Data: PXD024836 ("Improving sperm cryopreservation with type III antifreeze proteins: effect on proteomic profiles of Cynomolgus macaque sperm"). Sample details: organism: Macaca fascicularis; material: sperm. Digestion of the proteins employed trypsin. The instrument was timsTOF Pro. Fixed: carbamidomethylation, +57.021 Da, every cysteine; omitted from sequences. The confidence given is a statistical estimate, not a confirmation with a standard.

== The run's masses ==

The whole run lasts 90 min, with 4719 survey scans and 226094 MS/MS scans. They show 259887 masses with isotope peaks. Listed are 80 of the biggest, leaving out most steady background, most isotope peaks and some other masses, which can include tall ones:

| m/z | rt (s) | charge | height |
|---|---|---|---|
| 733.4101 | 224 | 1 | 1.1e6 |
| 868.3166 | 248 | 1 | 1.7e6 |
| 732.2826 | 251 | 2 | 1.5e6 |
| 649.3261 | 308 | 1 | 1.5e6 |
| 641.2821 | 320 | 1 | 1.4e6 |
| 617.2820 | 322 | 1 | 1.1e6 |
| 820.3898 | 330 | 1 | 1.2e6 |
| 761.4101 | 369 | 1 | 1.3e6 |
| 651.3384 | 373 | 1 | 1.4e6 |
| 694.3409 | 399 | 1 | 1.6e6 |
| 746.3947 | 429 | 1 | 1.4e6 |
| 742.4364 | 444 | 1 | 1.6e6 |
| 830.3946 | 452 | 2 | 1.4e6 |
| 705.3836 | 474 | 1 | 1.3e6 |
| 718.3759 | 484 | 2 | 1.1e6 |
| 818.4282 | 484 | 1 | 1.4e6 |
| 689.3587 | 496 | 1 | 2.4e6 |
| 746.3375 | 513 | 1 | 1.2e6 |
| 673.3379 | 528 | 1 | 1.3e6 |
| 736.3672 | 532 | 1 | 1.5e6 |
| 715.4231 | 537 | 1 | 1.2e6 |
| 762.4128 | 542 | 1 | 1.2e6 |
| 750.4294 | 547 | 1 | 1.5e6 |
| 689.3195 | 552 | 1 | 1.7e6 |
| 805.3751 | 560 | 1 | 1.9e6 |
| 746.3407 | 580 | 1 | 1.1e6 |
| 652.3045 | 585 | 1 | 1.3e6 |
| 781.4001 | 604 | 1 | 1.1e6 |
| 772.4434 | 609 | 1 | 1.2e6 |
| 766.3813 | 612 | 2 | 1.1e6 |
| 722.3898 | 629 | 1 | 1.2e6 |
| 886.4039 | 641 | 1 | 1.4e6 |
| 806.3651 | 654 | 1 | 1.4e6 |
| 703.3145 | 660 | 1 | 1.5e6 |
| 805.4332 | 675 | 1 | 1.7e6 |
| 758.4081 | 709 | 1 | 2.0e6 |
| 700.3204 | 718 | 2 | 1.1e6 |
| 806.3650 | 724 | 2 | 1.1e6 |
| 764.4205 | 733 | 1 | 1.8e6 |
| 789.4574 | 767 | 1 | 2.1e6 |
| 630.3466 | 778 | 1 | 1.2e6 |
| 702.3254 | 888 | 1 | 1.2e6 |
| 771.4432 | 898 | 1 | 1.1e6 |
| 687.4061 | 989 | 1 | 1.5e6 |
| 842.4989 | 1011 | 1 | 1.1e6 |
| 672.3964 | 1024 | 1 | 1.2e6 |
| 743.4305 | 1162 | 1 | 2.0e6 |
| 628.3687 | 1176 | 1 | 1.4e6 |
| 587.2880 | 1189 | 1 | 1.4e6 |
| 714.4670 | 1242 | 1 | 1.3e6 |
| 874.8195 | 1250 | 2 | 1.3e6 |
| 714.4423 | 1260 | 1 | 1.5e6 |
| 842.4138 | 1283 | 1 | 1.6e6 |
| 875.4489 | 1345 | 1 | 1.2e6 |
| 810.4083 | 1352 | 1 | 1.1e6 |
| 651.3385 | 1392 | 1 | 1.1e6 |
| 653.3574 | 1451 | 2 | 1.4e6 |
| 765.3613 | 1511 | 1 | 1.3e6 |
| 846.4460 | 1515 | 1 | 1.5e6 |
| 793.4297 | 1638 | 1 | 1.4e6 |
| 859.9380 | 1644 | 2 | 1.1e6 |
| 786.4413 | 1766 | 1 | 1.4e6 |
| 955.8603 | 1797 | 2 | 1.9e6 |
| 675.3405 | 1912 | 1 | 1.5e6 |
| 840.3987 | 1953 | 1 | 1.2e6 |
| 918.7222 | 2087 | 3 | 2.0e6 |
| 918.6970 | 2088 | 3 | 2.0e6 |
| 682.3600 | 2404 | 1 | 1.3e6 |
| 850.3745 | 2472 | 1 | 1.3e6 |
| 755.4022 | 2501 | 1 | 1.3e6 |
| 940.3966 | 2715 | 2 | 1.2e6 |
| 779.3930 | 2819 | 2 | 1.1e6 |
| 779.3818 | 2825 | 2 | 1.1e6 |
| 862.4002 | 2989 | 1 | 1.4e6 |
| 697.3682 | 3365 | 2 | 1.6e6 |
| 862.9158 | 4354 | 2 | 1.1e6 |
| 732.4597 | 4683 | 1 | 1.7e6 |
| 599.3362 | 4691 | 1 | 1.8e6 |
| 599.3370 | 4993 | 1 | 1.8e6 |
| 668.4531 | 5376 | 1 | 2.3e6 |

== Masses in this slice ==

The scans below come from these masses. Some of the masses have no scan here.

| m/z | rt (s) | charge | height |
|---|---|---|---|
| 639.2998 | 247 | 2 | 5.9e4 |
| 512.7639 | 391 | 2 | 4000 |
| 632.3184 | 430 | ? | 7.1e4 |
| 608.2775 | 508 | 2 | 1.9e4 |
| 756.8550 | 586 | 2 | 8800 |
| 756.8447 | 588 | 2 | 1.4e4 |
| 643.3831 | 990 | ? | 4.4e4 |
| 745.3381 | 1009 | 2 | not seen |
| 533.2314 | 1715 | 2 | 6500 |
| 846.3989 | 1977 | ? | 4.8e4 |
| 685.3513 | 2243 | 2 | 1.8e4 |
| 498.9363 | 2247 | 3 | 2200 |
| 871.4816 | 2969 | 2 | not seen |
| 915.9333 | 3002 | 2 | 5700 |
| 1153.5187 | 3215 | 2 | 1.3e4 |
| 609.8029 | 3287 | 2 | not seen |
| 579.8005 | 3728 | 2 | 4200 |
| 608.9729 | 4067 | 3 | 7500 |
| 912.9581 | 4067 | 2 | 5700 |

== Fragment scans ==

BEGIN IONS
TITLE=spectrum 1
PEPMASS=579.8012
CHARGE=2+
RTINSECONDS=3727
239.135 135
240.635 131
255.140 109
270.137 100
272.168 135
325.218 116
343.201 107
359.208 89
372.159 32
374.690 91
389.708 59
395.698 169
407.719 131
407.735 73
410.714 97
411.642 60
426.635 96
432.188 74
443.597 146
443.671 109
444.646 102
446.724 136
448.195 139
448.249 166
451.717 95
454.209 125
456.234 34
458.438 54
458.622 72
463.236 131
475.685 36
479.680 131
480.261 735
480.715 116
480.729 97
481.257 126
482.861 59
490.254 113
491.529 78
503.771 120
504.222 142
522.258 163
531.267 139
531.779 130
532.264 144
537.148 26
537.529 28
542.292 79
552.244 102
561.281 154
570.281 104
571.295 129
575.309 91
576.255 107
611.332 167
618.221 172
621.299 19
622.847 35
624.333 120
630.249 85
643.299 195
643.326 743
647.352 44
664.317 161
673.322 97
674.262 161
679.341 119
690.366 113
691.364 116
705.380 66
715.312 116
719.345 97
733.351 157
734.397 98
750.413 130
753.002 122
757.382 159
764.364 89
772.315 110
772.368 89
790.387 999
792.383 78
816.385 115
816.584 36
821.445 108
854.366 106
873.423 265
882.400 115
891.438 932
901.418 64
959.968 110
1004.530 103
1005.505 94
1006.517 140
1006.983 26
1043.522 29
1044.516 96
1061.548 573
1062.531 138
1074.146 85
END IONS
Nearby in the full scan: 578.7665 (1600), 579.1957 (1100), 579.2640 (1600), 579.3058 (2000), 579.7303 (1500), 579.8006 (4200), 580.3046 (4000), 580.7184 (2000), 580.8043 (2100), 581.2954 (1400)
Annotation:
  272.17 y2+
  343.20 y3+
  480.26 y4+
  643.33 y5+
  790.39 y6+
  395.70 y6++
  891.44 y7+
  1004.53 y8+
  1061.55 y9+
  531.27 y9++
  679.34 b6+
  816.39 b7+
  255.14 y2-NH3+
  463.24 y4-NH3+
  873.42 y7-H2O+
  1043.52 y9-H2O+
  1044.52 y9-NH3+
  571.30 precursor-NH3++
  448.20 int FYH
Leading candidate: PGLTFYHAPR - 99%

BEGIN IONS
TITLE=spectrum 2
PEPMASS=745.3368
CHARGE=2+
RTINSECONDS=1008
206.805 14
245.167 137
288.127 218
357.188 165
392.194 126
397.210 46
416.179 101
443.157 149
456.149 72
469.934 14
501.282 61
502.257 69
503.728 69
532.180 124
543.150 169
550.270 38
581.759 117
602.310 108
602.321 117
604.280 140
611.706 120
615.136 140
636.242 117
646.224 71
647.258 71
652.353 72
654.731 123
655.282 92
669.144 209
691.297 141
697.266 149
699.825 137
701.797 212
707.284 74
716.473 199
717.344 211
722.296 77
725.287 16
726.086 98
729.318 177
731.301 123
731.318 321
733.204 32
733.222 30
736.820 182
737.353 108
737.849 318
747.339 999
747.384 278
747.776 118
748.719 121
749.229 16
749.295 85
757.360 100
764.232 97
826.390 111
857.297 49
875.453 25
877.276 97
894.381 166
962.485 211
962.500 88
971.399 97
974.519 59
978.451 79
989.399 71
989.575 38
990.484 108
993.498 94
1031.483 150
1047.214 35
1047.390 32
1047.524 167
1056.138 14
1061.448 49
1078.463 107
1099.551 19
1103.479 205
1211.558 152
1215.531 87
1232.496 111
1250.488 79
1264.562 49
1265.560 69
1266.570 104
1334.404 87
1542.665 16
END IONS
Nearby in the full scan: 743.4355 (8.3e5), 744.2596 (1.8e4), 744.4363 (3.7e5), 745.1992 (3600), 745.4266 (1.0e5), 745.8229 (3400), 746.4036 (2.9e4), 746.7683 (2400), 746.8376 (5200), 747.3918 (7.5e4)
Annotation:
  501.28 y4+
  602.32 y5+
  990.48 y8+
  1047.52 y9+
  604.28 y10++
  1264.56 y11+
  989.40 b9+
  357.19 y6-NH3++
  875.45 y7-H2O+
  971.40 b9-H2O+
  736.82 precursor-NH3++
  1265.56 y11+ 13C
  1266.57 y11+ 13C2
Leading candidate: PQGCGPYQTPQTR - 85%; else none of these - 15%

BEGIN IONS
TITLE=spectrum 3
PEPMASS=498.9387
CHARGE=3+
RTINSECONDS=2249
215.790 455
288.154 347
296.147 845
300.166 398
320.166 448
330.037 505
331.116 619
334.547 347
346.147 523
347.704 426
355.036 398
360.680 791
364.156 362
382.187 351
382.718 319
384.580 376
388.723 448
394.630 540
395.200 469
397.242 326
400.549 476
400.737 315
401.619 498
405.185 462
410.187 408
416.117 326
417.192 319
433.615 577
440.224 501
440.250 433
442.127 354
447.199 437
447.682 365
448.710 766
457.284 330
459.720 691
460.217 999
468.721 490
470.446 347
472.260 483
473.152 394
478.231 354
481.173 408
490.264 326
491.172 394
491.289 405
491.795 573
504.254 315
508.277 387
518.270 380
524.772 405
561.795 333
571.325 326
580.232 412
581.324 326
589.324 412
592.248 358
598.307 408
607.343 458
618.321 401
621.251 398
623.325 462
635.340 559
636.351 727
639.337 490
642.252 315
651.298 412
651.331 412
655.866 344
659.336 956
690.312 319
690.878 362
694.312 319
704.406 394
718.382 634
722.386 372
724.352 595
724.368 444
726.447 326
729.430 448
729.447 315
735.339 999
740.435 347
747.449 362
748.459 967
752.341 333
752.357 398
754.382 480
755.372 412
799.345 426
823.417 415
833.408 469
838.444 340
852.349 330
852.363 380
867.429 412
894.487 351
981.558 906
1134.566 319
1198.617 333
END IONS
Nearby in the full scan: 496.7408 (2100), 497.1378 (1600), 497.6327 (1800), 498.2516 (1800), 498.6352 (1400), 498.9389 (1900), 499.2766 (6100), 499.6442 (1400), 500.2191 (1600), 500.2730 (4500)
Annotation: no ion series assigned
Leading candidate: none found

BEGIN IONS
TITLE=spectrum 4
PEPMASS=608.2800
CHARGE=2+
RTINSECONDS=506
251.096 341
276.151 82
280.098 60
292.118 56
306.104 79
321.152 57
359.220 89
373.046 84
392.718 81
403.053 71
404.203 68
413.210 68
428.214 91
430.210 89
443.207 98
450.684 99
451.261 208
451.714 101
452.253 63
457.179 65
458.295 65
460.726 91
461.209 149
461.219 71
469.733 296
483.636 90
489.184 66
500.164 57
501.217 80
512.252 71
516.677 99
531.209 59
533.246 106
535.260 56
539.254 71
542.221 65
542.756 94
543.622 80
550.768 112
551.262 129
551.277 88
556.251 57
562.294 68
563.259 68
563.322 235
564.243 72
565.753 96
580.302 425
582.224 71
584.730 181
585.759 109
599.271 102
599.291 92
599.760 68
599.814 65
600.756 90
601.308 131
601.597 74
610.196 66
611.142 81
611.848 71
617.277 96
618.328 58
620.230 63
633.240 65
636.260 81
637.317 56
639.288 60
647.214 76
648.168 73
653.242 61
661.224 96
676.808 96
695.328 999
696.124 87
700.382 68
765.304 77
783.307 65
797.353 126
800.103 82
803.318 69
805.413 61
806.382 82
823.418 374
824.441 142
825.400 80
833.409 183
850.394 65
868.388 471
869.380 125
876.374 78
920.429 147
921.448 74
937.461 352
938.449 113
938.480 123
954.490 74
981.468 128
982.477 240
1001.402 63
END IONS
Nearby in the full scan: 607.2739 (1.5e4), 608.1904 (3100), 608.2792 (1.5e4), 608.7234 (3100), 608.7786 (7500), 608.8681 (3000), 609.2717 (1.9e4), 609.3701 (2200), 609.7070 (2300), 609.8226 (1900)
Annotation:
  451.26 y3+
  580.30 y4+
  695.33 y5+
  823.42 y6+
  937.46 y7+
  550.77 y8++
  636.26 b5+
  765.30 b6+
  321.15 y2-NH3+
  562.29 y4-H2O+
  805.41 y6-H2O+
  806.38 y6-NH3+
  920.43 y7-NH3+
  460.73 y7-NH3++
  251.10 a2+
  599.27 precursor-H2O++
  599.76 precursor-NH3++
Leading candidate: DYNKDEIYR - 99%

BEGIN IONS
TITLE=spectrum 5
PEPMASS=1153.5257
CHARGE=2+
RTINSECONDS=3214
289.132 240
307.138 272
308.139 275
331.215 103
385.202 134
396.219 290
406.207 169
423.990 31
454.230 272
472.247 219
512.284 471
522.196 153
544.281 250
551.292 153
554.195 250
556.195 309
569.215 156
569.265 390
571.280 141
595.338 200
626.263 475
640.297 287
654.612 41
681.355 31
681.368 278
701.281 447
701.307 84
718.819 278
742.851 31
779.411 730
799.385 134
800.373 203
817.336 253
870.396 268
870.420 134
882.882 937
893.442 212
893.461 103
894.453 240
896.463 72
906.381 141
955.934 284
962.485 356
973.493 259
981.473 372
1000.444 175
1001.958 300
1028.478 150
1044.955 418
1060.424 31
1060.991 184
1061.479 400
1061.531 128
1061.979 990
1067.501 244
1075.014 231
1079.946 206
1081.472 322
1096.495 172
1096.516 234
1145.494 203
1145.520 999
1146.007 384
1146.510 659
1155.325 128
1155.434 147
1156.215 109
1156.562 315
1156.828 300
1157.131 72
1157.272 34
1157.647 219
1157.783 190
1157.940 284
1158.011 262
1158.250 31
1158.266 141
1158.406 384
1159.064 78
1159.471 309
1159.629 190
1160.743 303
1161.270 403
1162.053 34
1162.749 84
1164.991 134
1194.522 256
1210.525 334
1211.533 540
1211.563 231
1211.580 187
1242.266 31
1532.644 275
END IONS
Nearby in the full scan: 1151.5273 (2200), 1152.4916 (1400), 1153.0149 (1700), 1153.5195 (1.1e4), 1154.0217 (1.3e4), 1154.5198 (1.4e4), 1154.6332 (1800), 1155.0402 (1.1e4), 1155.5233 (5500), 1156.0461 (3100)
Annotation:
  307.14 y2+
  406.21 y3+
  569.27 y4+
  799.39 y6+
  870.42 y7+
  1096.52 y9+
  1211.53 y10+
  955.93 y16++
  1060.99 y18++
  1096.50 y19++
  396.22 b4+
  779.41 b7+
  893.46 b8+
  1210.53 b11+
  718.82 b13++
  1000.44 b18++
  289.13 y2-H2O+
  981.47 y8-H2O+
  1194.52 y10-NH3+
  962.49 b9-H2O+
Leading candidate: NAPIFHVNSDDPEAVMYVCK - 99%

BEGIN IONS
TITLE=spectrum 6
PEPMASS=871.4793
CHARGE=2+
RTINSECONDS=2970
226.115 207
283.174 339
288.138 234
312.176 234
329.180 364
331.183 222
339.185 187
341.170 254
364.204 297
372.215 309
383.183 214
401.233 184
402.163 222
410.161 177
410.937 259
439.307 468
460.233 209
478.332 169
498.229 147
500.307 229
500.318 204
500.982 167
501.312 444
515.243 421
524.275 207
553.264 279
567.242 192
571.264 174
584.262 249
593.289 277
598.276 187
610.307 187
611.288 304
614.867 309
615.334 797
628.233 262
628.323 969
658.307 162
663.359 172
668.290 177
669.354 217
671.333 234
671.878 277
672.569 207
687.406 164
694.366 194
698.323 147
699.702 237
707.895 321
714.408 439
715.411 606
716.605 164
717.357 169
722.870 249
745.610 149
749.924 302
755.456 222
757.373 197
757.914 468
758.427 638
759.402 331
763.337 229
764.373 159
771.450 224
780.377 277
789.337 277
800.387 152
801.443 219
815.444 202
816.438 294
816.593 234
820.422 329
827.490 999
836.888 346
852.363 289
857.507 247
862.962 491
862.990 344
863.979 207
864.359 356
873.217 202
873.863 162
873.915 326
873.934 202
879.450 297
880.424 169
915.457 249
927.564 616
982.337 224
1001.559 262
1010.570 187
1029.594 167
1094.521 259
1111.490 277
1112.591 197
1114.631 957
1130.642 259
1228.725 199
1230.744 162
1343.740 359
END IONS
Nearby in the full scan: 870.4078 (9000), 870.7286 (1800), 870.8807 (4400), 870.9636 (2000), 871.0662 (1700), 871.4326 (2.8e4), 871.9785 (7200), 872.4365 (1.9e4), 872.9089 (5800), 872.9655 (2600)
Annotation:
  372.22 y3+
  500.32 y4+
  615.33 y5+
  714.41 y6+
  827.49 y7+
  1114.63 y10+
  671.88 y12++
  757.91 y14++
  329.18 b3+
  515.24 b5+
  628.32 b6+
  915.46 b9+
  1010.57 y9-NH3+
  663.36 y12-NH3++
  383.18 b4-NH3+
  610.31 b6-H2O+
  611.29 b6-NH3+
  698.32 b7-NH3+
  862.96 precursor-NH3++
  401.23 int ISTV
Leading candidate: INTADISTVIVDKPQK - 99%

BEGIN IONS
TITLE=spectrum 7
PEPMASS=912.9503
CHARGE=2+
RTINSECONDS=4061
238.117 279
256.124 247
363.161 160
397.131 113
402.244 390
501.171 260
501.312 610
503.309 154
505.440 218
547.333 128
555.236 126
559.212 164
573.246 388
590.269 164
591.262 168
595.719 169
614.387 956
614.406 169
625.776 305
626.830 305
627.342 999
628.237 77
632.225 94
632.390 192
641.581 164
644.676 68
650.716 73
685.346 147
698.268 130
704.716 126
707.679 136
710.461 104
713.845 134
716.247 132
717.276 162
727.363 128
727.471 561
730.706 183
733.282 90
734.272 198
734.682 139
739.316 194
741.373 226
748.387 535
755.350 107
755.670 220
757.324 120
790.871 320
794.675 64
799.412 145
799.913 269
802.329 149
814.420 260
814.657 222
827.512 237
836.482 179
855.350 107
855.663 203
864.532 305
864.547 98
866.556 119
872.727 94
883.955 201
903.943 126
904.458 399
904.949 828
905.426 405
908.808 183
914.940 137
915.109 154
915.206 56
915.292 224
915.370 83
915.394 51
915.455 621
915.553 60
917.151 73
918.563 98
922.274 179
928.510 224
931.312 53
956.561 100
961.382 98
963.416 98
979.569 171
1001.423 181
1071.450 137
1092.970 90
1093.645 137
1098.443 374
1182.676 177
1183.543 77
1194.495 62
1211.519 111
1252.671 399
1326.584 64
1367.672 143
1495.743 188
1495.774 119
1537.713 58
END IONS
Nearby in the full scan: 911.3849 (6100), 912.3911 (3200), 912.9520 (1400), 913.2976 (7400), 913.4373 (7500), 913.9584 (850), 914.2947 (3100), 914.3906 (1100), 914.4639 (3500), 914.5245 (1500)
Annotation:
  402.24 y3+
  501.31 y4+
  614.41 y5+
  727.47 y6+
  864.55 y7+
  979.57 y8+
  1252.67 y10+
  1495.77 y12+
  748.39 y12++
  573.25 b5+
  733.28 b6+
  961.38 b8+
  1098.44 b9+
  1211.52 b10+
  1537.71 b13+
  710.46 y6-NH3+
  555.24 b5-H2O+
  716.25 b6-NH3+
  1194.50 b10-NH3+
  1183.54 a10+
  904.46 precursor-NH3++
Leading candidate: DLTQDCLDHLLVNLR - 90%

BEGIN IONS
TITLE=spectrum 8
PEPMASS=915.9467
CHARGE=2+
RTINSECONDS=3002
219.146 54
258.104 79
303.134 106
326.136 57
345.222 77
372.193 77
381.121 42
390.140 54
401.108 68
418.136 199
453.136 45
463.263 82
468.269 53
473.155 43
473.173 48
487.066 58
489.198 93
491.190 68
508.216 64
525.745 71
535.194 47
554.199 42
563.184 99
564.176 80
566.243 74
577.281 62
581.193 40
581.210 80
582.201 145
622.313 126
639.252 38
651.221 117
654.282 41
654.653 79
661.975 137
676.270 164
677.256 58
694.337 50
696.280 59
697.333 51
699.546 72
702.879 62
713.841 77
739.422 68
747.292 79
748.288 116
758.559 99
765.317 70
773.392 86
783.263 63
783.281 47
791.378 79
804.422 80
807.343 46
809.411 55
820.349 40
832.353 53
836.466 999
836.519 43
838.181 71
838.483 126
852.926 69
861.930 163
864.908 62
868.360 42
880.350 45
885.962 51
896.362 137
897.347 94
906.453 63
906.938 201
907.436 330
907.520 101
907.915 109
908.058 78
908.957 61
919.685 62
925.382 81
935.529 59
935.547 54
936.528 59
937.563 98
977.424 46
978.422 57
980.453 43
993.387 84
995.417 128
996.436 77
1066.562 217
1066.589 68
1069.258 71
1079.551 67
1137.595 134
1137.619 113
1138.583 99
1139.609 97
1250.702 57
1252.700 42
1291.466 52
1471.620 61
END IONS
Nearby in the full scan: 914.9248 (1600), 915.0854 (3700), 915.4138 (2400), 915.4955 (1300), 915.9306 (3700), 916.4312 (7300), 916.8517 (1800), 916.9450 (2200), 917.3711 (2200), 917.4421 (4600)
Annotation:
  345.22 y3+
  739.42 y7+
  836.47 y8+
  935.55 y9+
  468.27 y9++
  1066.59 y10+
  1137.62 y11+
  1250.70 y12+
  258.10 b2+
  418.14 b3+
  581.21 b4+
  765.32 b6+
  896.36 b7+
  995.42 b8+
  401.11 b3-NH3+
  563.18 b4-H2O+
  564.18 b4-NH3+
  676.27 b5-H2O+
  677.26 b5-NH3+
  748.29 b6-NH3+
  977.42 b8-H2O+
  978.42 b8-NH3+
  390.14 a3+
  868.36 a7+
  906.94 precursor-H2O++
  907.44 precursor-NH3++
  508.22 int CYLA
Leading candidate: QECYLAMVPSHAVVAR - 99%

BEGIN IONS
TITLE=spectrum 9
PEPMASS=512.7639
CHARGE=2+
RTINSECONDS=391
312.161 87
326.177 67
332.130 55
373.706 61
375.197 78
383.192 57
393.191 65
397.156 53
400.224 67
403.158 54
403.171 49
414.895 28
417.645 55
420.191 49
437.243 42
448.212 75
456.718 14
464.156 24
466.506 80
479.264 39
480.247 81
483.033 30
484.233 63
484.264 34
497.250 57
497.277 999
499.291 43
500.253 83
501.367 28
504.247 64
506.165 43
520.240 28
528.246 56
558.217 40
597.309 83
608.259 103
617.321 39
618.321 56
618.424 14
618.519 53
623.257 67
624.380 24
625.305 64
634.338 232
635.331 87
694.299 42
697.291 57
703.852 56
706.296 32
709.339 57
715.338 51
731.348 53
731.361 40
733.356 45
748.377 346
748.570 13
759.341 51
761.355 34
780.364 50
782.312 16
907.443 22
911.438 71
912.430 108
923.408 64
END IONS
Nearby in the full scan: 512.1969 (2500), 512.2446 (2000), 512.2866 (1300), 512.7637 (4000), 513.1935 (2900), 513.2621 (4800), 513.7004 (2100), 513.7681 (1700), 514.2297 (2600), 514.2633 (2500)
Annotation:
  400.22 y4+
  497.28 y5+
  634.34 y6+
  748.38 y7+
  911.44 y8+
  528.25 b4+
  625.31 b5+
  312.16 y3-NH3+
  383.19 y4-NH3+
  480.25 y5-NH3+
  617.32 y6-NH3+
  731.36 y7-NH3+
  500.25 a4+
  597.31 a5+
  504.25 precursor-NH3++
  420.19 int NHPA
Leading candidate: LYNHPAGPR - 99%

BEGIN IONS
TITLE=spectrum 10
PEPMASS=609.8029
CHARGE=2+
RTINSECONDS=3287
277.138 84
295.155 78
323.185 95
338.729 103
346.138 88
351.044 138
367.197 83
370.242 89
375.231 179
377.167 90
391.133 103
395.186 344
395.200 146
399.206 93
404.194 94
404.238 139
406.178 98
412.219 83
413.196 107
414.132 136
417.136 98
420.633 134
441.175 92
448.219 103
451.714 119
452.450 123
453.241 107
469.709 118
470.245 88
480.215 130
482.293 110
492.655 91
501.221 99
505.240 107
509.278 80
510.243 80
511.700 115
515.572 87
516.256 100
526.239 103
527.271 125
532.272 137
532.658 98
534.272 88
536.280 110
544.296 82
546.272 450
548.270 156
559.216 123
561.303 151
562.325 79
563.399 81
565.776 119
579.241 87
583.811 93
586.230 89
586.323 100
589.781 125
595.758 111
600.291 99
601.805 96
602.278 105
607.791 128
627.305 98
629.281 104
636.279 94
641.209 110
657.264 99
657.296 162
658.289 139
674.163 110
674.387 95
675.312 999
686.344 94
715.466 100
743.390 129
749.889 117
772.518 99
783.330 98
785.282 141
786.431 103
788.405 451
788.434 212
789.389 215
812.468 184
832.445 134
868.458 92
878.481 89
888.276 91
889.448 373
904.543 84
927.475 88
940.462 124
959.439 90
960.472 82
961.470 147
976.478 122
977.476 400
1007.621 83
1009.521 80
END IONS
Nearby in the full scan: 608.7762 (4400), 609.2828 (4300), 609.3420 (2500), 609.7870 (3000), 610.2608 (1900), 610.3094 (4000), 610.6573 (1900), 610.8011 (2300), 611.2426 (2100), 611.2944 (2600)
Annotation:
  399.21 y3+
  546.27 y4+
  675.31 y5+
  788.41 y6+
  889.45 y7+
  976.48 y8+
  544.30 b5+
  295.16 y2-NH3+
  657.30 y5-H2O+
  658.29 y5-NH3+
  959.44 y8-NH3+
  536.28 y9-H2O++
  413.20 b4-H2O+
Leading candidate: ELSTIEFSHR - 99%

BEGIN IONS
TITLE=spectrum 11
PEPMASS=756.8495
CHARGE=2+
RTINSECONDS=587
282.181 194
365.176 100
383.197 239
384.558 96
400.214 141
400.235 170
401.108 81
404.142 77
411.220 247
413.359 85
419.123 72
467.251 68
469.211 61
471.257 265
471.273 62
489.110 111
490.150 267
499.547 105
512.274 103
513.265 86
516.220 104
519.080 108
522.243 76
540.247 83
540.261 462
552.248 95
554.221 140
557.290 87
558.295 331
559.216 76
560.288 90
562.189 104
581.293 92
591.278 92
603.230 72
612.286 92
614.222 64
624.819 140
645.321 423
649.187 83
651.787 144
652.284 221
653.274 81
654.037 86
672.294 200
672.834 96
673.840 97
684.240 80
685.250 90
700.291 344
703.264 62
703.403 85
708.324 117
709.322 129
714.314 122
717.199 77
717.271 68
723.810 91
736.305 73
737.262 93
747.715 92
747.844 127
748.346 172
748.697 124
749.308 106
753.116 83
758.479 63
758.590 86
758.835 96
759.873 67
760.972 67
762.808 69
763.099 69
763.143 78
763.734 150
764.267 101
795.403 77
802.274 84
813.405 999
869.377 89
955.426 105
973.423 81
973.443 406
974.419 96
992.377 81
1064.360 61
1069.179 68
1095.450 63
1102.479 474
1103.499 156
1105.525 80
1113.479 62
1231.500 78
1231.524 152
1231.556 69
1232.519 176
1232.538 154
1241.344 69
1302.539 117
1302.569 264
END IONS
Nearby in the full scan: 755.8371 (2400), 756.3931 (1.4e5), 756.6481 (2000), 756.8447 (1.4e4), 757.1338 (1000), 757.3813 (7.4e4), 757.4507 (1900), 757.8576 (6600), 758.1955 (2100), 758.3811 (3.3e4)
Annotation:
  400.24 y3+
  471.27 y4+
  558.30 y5+
  645.32 y6+
  813.41 y8+
  973.44 y9+
  1102.48 y10+
  1231.52 y11+
  1302.57 y12+
  651.79 y12++
  708.32 y13++
  282.18 b3+
  411.22 b4+
  540.26 b5+
  700.29 b6+
  955.43 b9+
  1113.48 b11+
  383.20 y3-NH3+
  795.40 y8-H2O+
  522.24 b5-H2O+
  1095.45 b11-H2O+
  672.29 a6+
  747.84 precursor-H2O++
  748.35 precursor-NH3++
  401.11 int EEC-H2O
  419.12 int EEC
  652.28 y12++ 13C
  1232.52 y11+ 13C
  1232.54 y11+ 13C
Leading candidate: PLAEECPASSAPQR - 99%

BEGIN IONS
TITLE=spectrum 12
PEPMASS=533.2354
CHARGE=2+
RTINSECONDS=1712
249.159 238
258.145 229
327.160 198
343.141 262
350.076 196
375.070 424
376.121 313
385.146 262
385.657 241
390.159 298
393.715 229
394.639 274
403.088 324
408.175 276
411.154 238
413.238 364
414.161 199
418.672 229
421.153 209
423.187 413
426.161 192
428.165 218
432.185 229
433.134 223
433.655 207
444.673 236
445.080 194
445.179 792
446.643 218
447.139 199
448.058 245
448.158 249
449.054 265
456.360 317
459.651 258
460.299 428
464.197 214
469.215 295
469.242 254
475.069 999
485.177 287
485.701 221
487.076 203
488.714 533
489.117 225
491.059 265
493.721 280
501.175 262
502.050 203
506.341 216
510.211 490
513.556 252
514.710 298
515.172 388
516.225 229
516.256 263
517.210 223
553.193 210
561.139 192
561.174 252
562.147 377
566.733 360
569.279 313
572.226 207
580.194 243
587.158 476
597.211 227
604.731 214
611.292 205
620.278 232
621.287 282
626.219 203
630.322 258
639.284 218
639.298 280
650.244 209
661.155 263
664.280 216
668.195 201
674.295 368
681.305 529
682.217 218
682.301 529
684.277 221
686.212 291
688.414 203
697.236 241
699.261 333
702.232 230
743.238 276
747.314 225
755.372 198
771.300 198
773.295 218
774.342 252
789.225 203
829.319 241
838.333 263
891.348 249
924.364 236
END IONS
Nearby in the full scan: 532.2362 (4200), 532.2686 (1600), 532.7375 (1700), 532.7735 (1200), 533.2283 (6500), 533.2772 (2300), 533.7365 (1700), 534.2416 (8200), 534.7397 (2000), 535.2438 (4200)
Annotation:
  621.29 y7+
  838.33 y9+
  445.18 b5+
  516.23 b6+
  891.35 b11+
  411.15 y9-NH3++
  488.71 y11-H2O++
Leading candidate: AVGCGAGSSSGR - 90%

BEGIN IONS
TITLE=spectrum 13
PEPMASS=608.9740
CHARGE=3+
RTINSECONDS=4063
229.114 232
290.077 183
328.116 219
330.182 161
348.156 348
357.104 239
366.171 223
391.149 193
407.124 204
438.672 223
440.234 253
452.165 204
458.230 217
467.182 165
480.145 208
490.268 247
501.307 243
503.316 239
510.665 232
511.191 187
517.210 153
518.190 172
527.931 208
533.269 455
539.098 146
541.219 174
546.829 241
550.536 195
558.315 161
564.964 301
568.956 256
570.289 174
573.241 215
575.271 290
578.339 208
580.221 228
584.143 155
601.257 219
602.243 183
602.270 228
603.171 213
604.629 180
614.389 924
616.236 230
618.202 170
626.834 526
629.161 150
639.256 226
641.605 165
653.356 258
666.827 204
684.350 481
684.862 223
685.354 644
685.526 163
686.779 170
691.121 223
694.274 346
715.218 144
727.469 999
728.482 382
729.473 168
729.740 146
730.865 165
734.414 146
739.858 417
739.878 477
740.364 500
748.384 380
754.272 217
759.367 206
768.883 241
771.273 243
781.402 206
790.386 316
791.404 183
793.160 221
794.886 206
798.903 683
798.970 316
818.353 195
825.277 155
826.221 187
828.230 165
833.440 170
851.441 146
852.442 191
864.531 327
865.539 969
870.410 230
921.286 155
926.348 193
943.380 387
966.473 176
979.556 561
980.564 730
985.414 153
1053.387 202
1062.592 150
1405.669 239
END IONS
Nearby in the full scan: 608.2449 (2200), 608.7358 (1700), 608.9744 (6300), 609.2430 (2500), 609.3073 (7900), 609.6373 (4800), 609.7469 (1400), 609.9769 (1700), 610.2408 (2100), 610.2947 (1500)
Same neutral mass as scan 7, in a different charge state and at about the same time. Recurring here: that scan's b5+, y4+, y6+, y7+, y8+ and y12++.
Annotation:
  501.31 y4+
  614.39 y5+
  727.47 y6+
  864.53 y7+
  979.56 y8+
  546.83 y9++
  626.83 y10++
  684.35 y11++
  748.38 y12++
  798.90 y13++
  229.11 b2+
  458.23 b4+
  573.24 b5+
  739.88 y12-NH3++
  790.39 y13-NH3++
  943.38 b8-H2O+
  541.22 b9-NH3++
  1405.67 b12-H2O+
  366.17 int LDH
Leading candidate: DLTQDCLDHLLVNLR - 99%

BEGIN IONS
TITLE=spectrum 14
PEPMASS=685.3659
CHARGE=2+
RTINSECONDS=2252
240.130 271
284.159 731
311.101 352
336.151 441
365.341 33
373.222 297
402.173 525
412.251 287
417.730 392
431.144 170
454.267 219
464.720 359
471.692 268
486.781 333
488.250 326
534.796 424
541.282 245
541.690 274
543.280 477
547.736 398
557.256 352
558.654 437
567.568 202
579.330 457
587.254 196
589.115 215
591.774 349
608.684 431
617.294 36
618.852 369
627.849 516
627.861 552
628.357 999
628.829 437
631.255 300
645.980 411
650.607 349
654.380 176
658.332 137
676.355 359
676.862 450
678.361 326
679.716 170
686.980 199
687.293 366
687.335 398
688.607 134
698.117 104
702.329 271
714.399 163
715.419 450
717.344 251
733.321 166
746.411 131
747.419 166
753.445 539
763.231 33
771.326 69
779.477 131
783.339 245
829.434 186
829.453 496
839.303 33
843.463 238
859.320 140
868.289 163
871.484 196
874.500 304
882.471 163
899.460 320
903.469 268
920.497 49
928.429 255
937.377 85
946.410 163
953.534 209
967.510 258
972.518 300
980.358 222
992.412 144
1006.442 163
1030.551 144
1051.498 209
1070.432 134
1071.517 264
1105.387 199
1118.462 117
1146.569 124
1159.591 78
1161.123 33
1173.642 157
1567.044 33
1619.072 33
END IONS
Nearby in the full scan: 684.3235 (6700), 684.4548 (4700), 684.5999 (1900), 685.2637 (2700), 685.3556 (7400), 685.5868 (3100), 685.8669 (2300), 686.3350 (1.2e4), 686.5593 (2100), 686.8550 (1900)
Annotation:
  284.16 y3+
  412.25 y4+
  654.38 y6+
  753.45 y7+
  579.33 y10++
  627.86 y11++
  488.25 b4+
  617.29 b5+
  829.45 b7+
  618.85 y11-H2O++
  534.80 b9-H2O++
  676.36 precursor-H2O++
  676.86 precursor-NH3++
  373.22 int PKF
Leading candidate: DPKFEVIEKPPA - 98%

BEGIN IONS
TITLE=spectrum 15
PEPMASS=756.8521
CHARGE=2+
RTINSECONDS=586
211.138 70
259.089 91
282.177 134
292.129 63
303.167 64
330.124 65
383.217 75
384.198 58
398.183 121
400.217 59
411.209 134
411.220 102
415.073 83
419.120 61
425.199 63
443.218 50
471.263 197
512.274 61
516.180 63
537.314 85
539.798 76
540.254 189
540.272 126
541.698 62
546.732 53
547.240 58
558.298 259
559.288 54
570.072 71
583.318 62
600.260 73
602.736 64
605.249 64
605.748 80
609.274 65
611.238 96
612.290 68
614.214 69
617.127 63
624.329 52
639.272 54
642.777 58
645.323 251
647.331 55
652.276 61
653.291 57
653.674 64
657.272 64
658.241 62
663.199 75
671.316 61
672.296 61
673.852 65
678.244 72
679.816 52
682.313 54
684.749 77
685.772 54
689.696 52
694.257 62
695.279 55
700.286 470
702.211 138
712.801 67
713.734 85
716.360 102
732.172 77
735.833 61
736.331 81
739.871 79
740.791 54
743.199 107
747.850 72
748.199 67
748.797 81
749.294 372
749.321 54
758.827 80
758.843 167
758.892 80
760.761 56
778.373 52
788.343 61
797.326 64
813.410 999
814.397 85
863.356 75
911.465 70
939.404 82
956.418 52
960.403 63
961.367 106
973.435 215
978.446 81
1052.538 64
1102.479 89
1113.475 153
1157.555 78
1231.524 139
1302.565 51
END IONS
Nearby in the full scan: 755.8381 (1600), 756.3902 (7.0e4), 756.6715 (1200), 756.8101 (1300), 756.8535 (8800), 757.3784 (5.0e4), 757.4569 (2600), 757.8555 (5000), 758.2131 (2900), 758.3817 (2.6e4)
The same precursor as scan 11 and at about the same time. Shared peaks include scan 11's y4+, y5+, y6+, y8+, y9+, y10+, y11+ and y12+.
Annotation:
  471.26 y4+
  558.30 y5+
  645.32 y6+
  716.36 y7+
  813.41 y8+
  973.44 y9+
  1102.48 y10+
  1231.52 y11+
  1302.57 y12+
  211.14 b2+
  282.18 b3+
  411.22 b4+
  540.25 b5+
  700.29 b6+
  1113.48 b11+
  956.42 y9-NH3+
  642.78 y12-H2O++
  672.30 a6+
  747.85 precursor-H2O++
  330.12 int AEE
  419.12 int EEC
Leading candidate: PLAEECPASSAPQR - 99%

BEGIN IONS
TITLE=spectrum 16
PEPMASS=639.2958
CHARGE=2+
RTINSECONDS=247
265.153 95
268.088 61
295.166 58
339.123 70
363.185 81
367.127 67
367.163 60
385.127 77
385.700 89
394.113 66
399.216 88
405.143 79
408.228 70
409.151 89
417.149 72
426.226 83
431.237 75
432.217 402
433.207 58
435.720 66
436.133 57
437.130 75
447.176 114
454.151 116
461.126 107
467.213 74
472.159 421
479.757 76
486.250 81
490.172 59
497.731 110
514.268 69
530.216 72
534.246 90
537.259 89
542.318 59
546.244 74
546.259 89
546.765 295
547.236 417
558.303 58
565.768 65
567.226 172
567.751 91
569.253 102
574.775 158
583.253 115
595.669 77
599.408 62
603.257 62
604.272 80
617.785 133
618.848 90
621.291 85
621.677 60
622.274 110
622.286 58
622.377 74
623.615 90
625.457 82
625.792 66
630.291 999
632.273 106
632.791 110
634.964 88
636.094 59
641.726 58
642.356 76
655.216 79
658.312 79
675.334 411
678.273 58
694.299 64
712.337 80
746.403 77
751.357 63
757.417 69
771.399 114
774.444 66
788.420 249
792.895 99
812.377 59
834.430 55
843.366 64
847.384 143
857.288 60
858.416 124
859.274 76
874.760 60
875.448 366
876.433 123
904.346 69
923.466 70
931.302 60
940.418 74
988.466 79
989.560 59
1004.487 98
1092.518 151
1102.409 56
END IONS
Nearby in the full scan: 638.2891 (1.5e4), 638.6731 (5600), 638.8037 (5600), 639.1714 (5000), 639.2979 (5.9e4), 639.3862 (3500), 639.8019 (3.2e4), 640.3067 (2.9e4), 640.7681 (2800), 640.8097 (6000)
Annotation:
  432.22 y3+
  547.24 y4+
  675.33 y5+
  788.42 y6+
  875.45 y7+
  1004.49 y8+
  546.26 y9++
  574.78 y10++
  490.17 b5+
  603.26 b6+
  530.22 y4-NH3+
  658.31 y5-NH3+
  771.40 y6-NH3+
  858.42 y7-NH3+
  537.26 y9-H2O++
  565.77 y10-H2O++
  385.13 b4-H2O+
  472.16 b5-H2O+
  630.29 precursor-H2O++
Leading candidate: EGSESIKDQER - 99%

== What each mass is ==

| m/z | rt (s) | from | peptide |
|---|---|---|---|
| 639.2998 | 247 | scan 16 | EGSESIKDQER |
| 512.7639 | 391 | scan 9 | LYNHPAGPR |
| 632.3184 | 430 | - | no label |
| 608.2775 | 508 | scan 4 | DYNKDEIYR |
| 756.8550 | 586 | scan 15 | PLAEECPASSAPQR |
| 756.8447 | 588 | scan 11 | PLAEECPASSAPQR |
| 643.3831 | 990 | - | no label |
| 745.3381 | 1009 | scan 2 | PQGCGPYQTPQTR |
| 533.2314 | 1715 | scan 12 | AVGCGAGSSSGR |
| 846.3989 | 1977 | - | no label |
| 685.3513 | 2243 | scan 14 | DPKFEVIEKPPA |
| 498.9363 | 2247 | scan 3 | no label |
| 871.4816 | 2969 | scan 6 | INTADISTVIVDKPQK |
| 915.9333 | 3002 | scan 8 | QECYLAMVPSHAVVAR |
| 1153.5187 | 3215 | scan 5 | NAPIFHVNSDDPEAVMYVCK |
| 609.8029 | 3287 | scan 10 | ELSTIEFSHR |
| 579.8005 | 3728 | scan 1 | PGLTFYHAPR |
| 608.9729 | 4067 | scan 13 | DLTQDCLDHLLVNLR |
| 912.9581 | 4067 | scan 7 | DLTQDCLDHLLVNLR |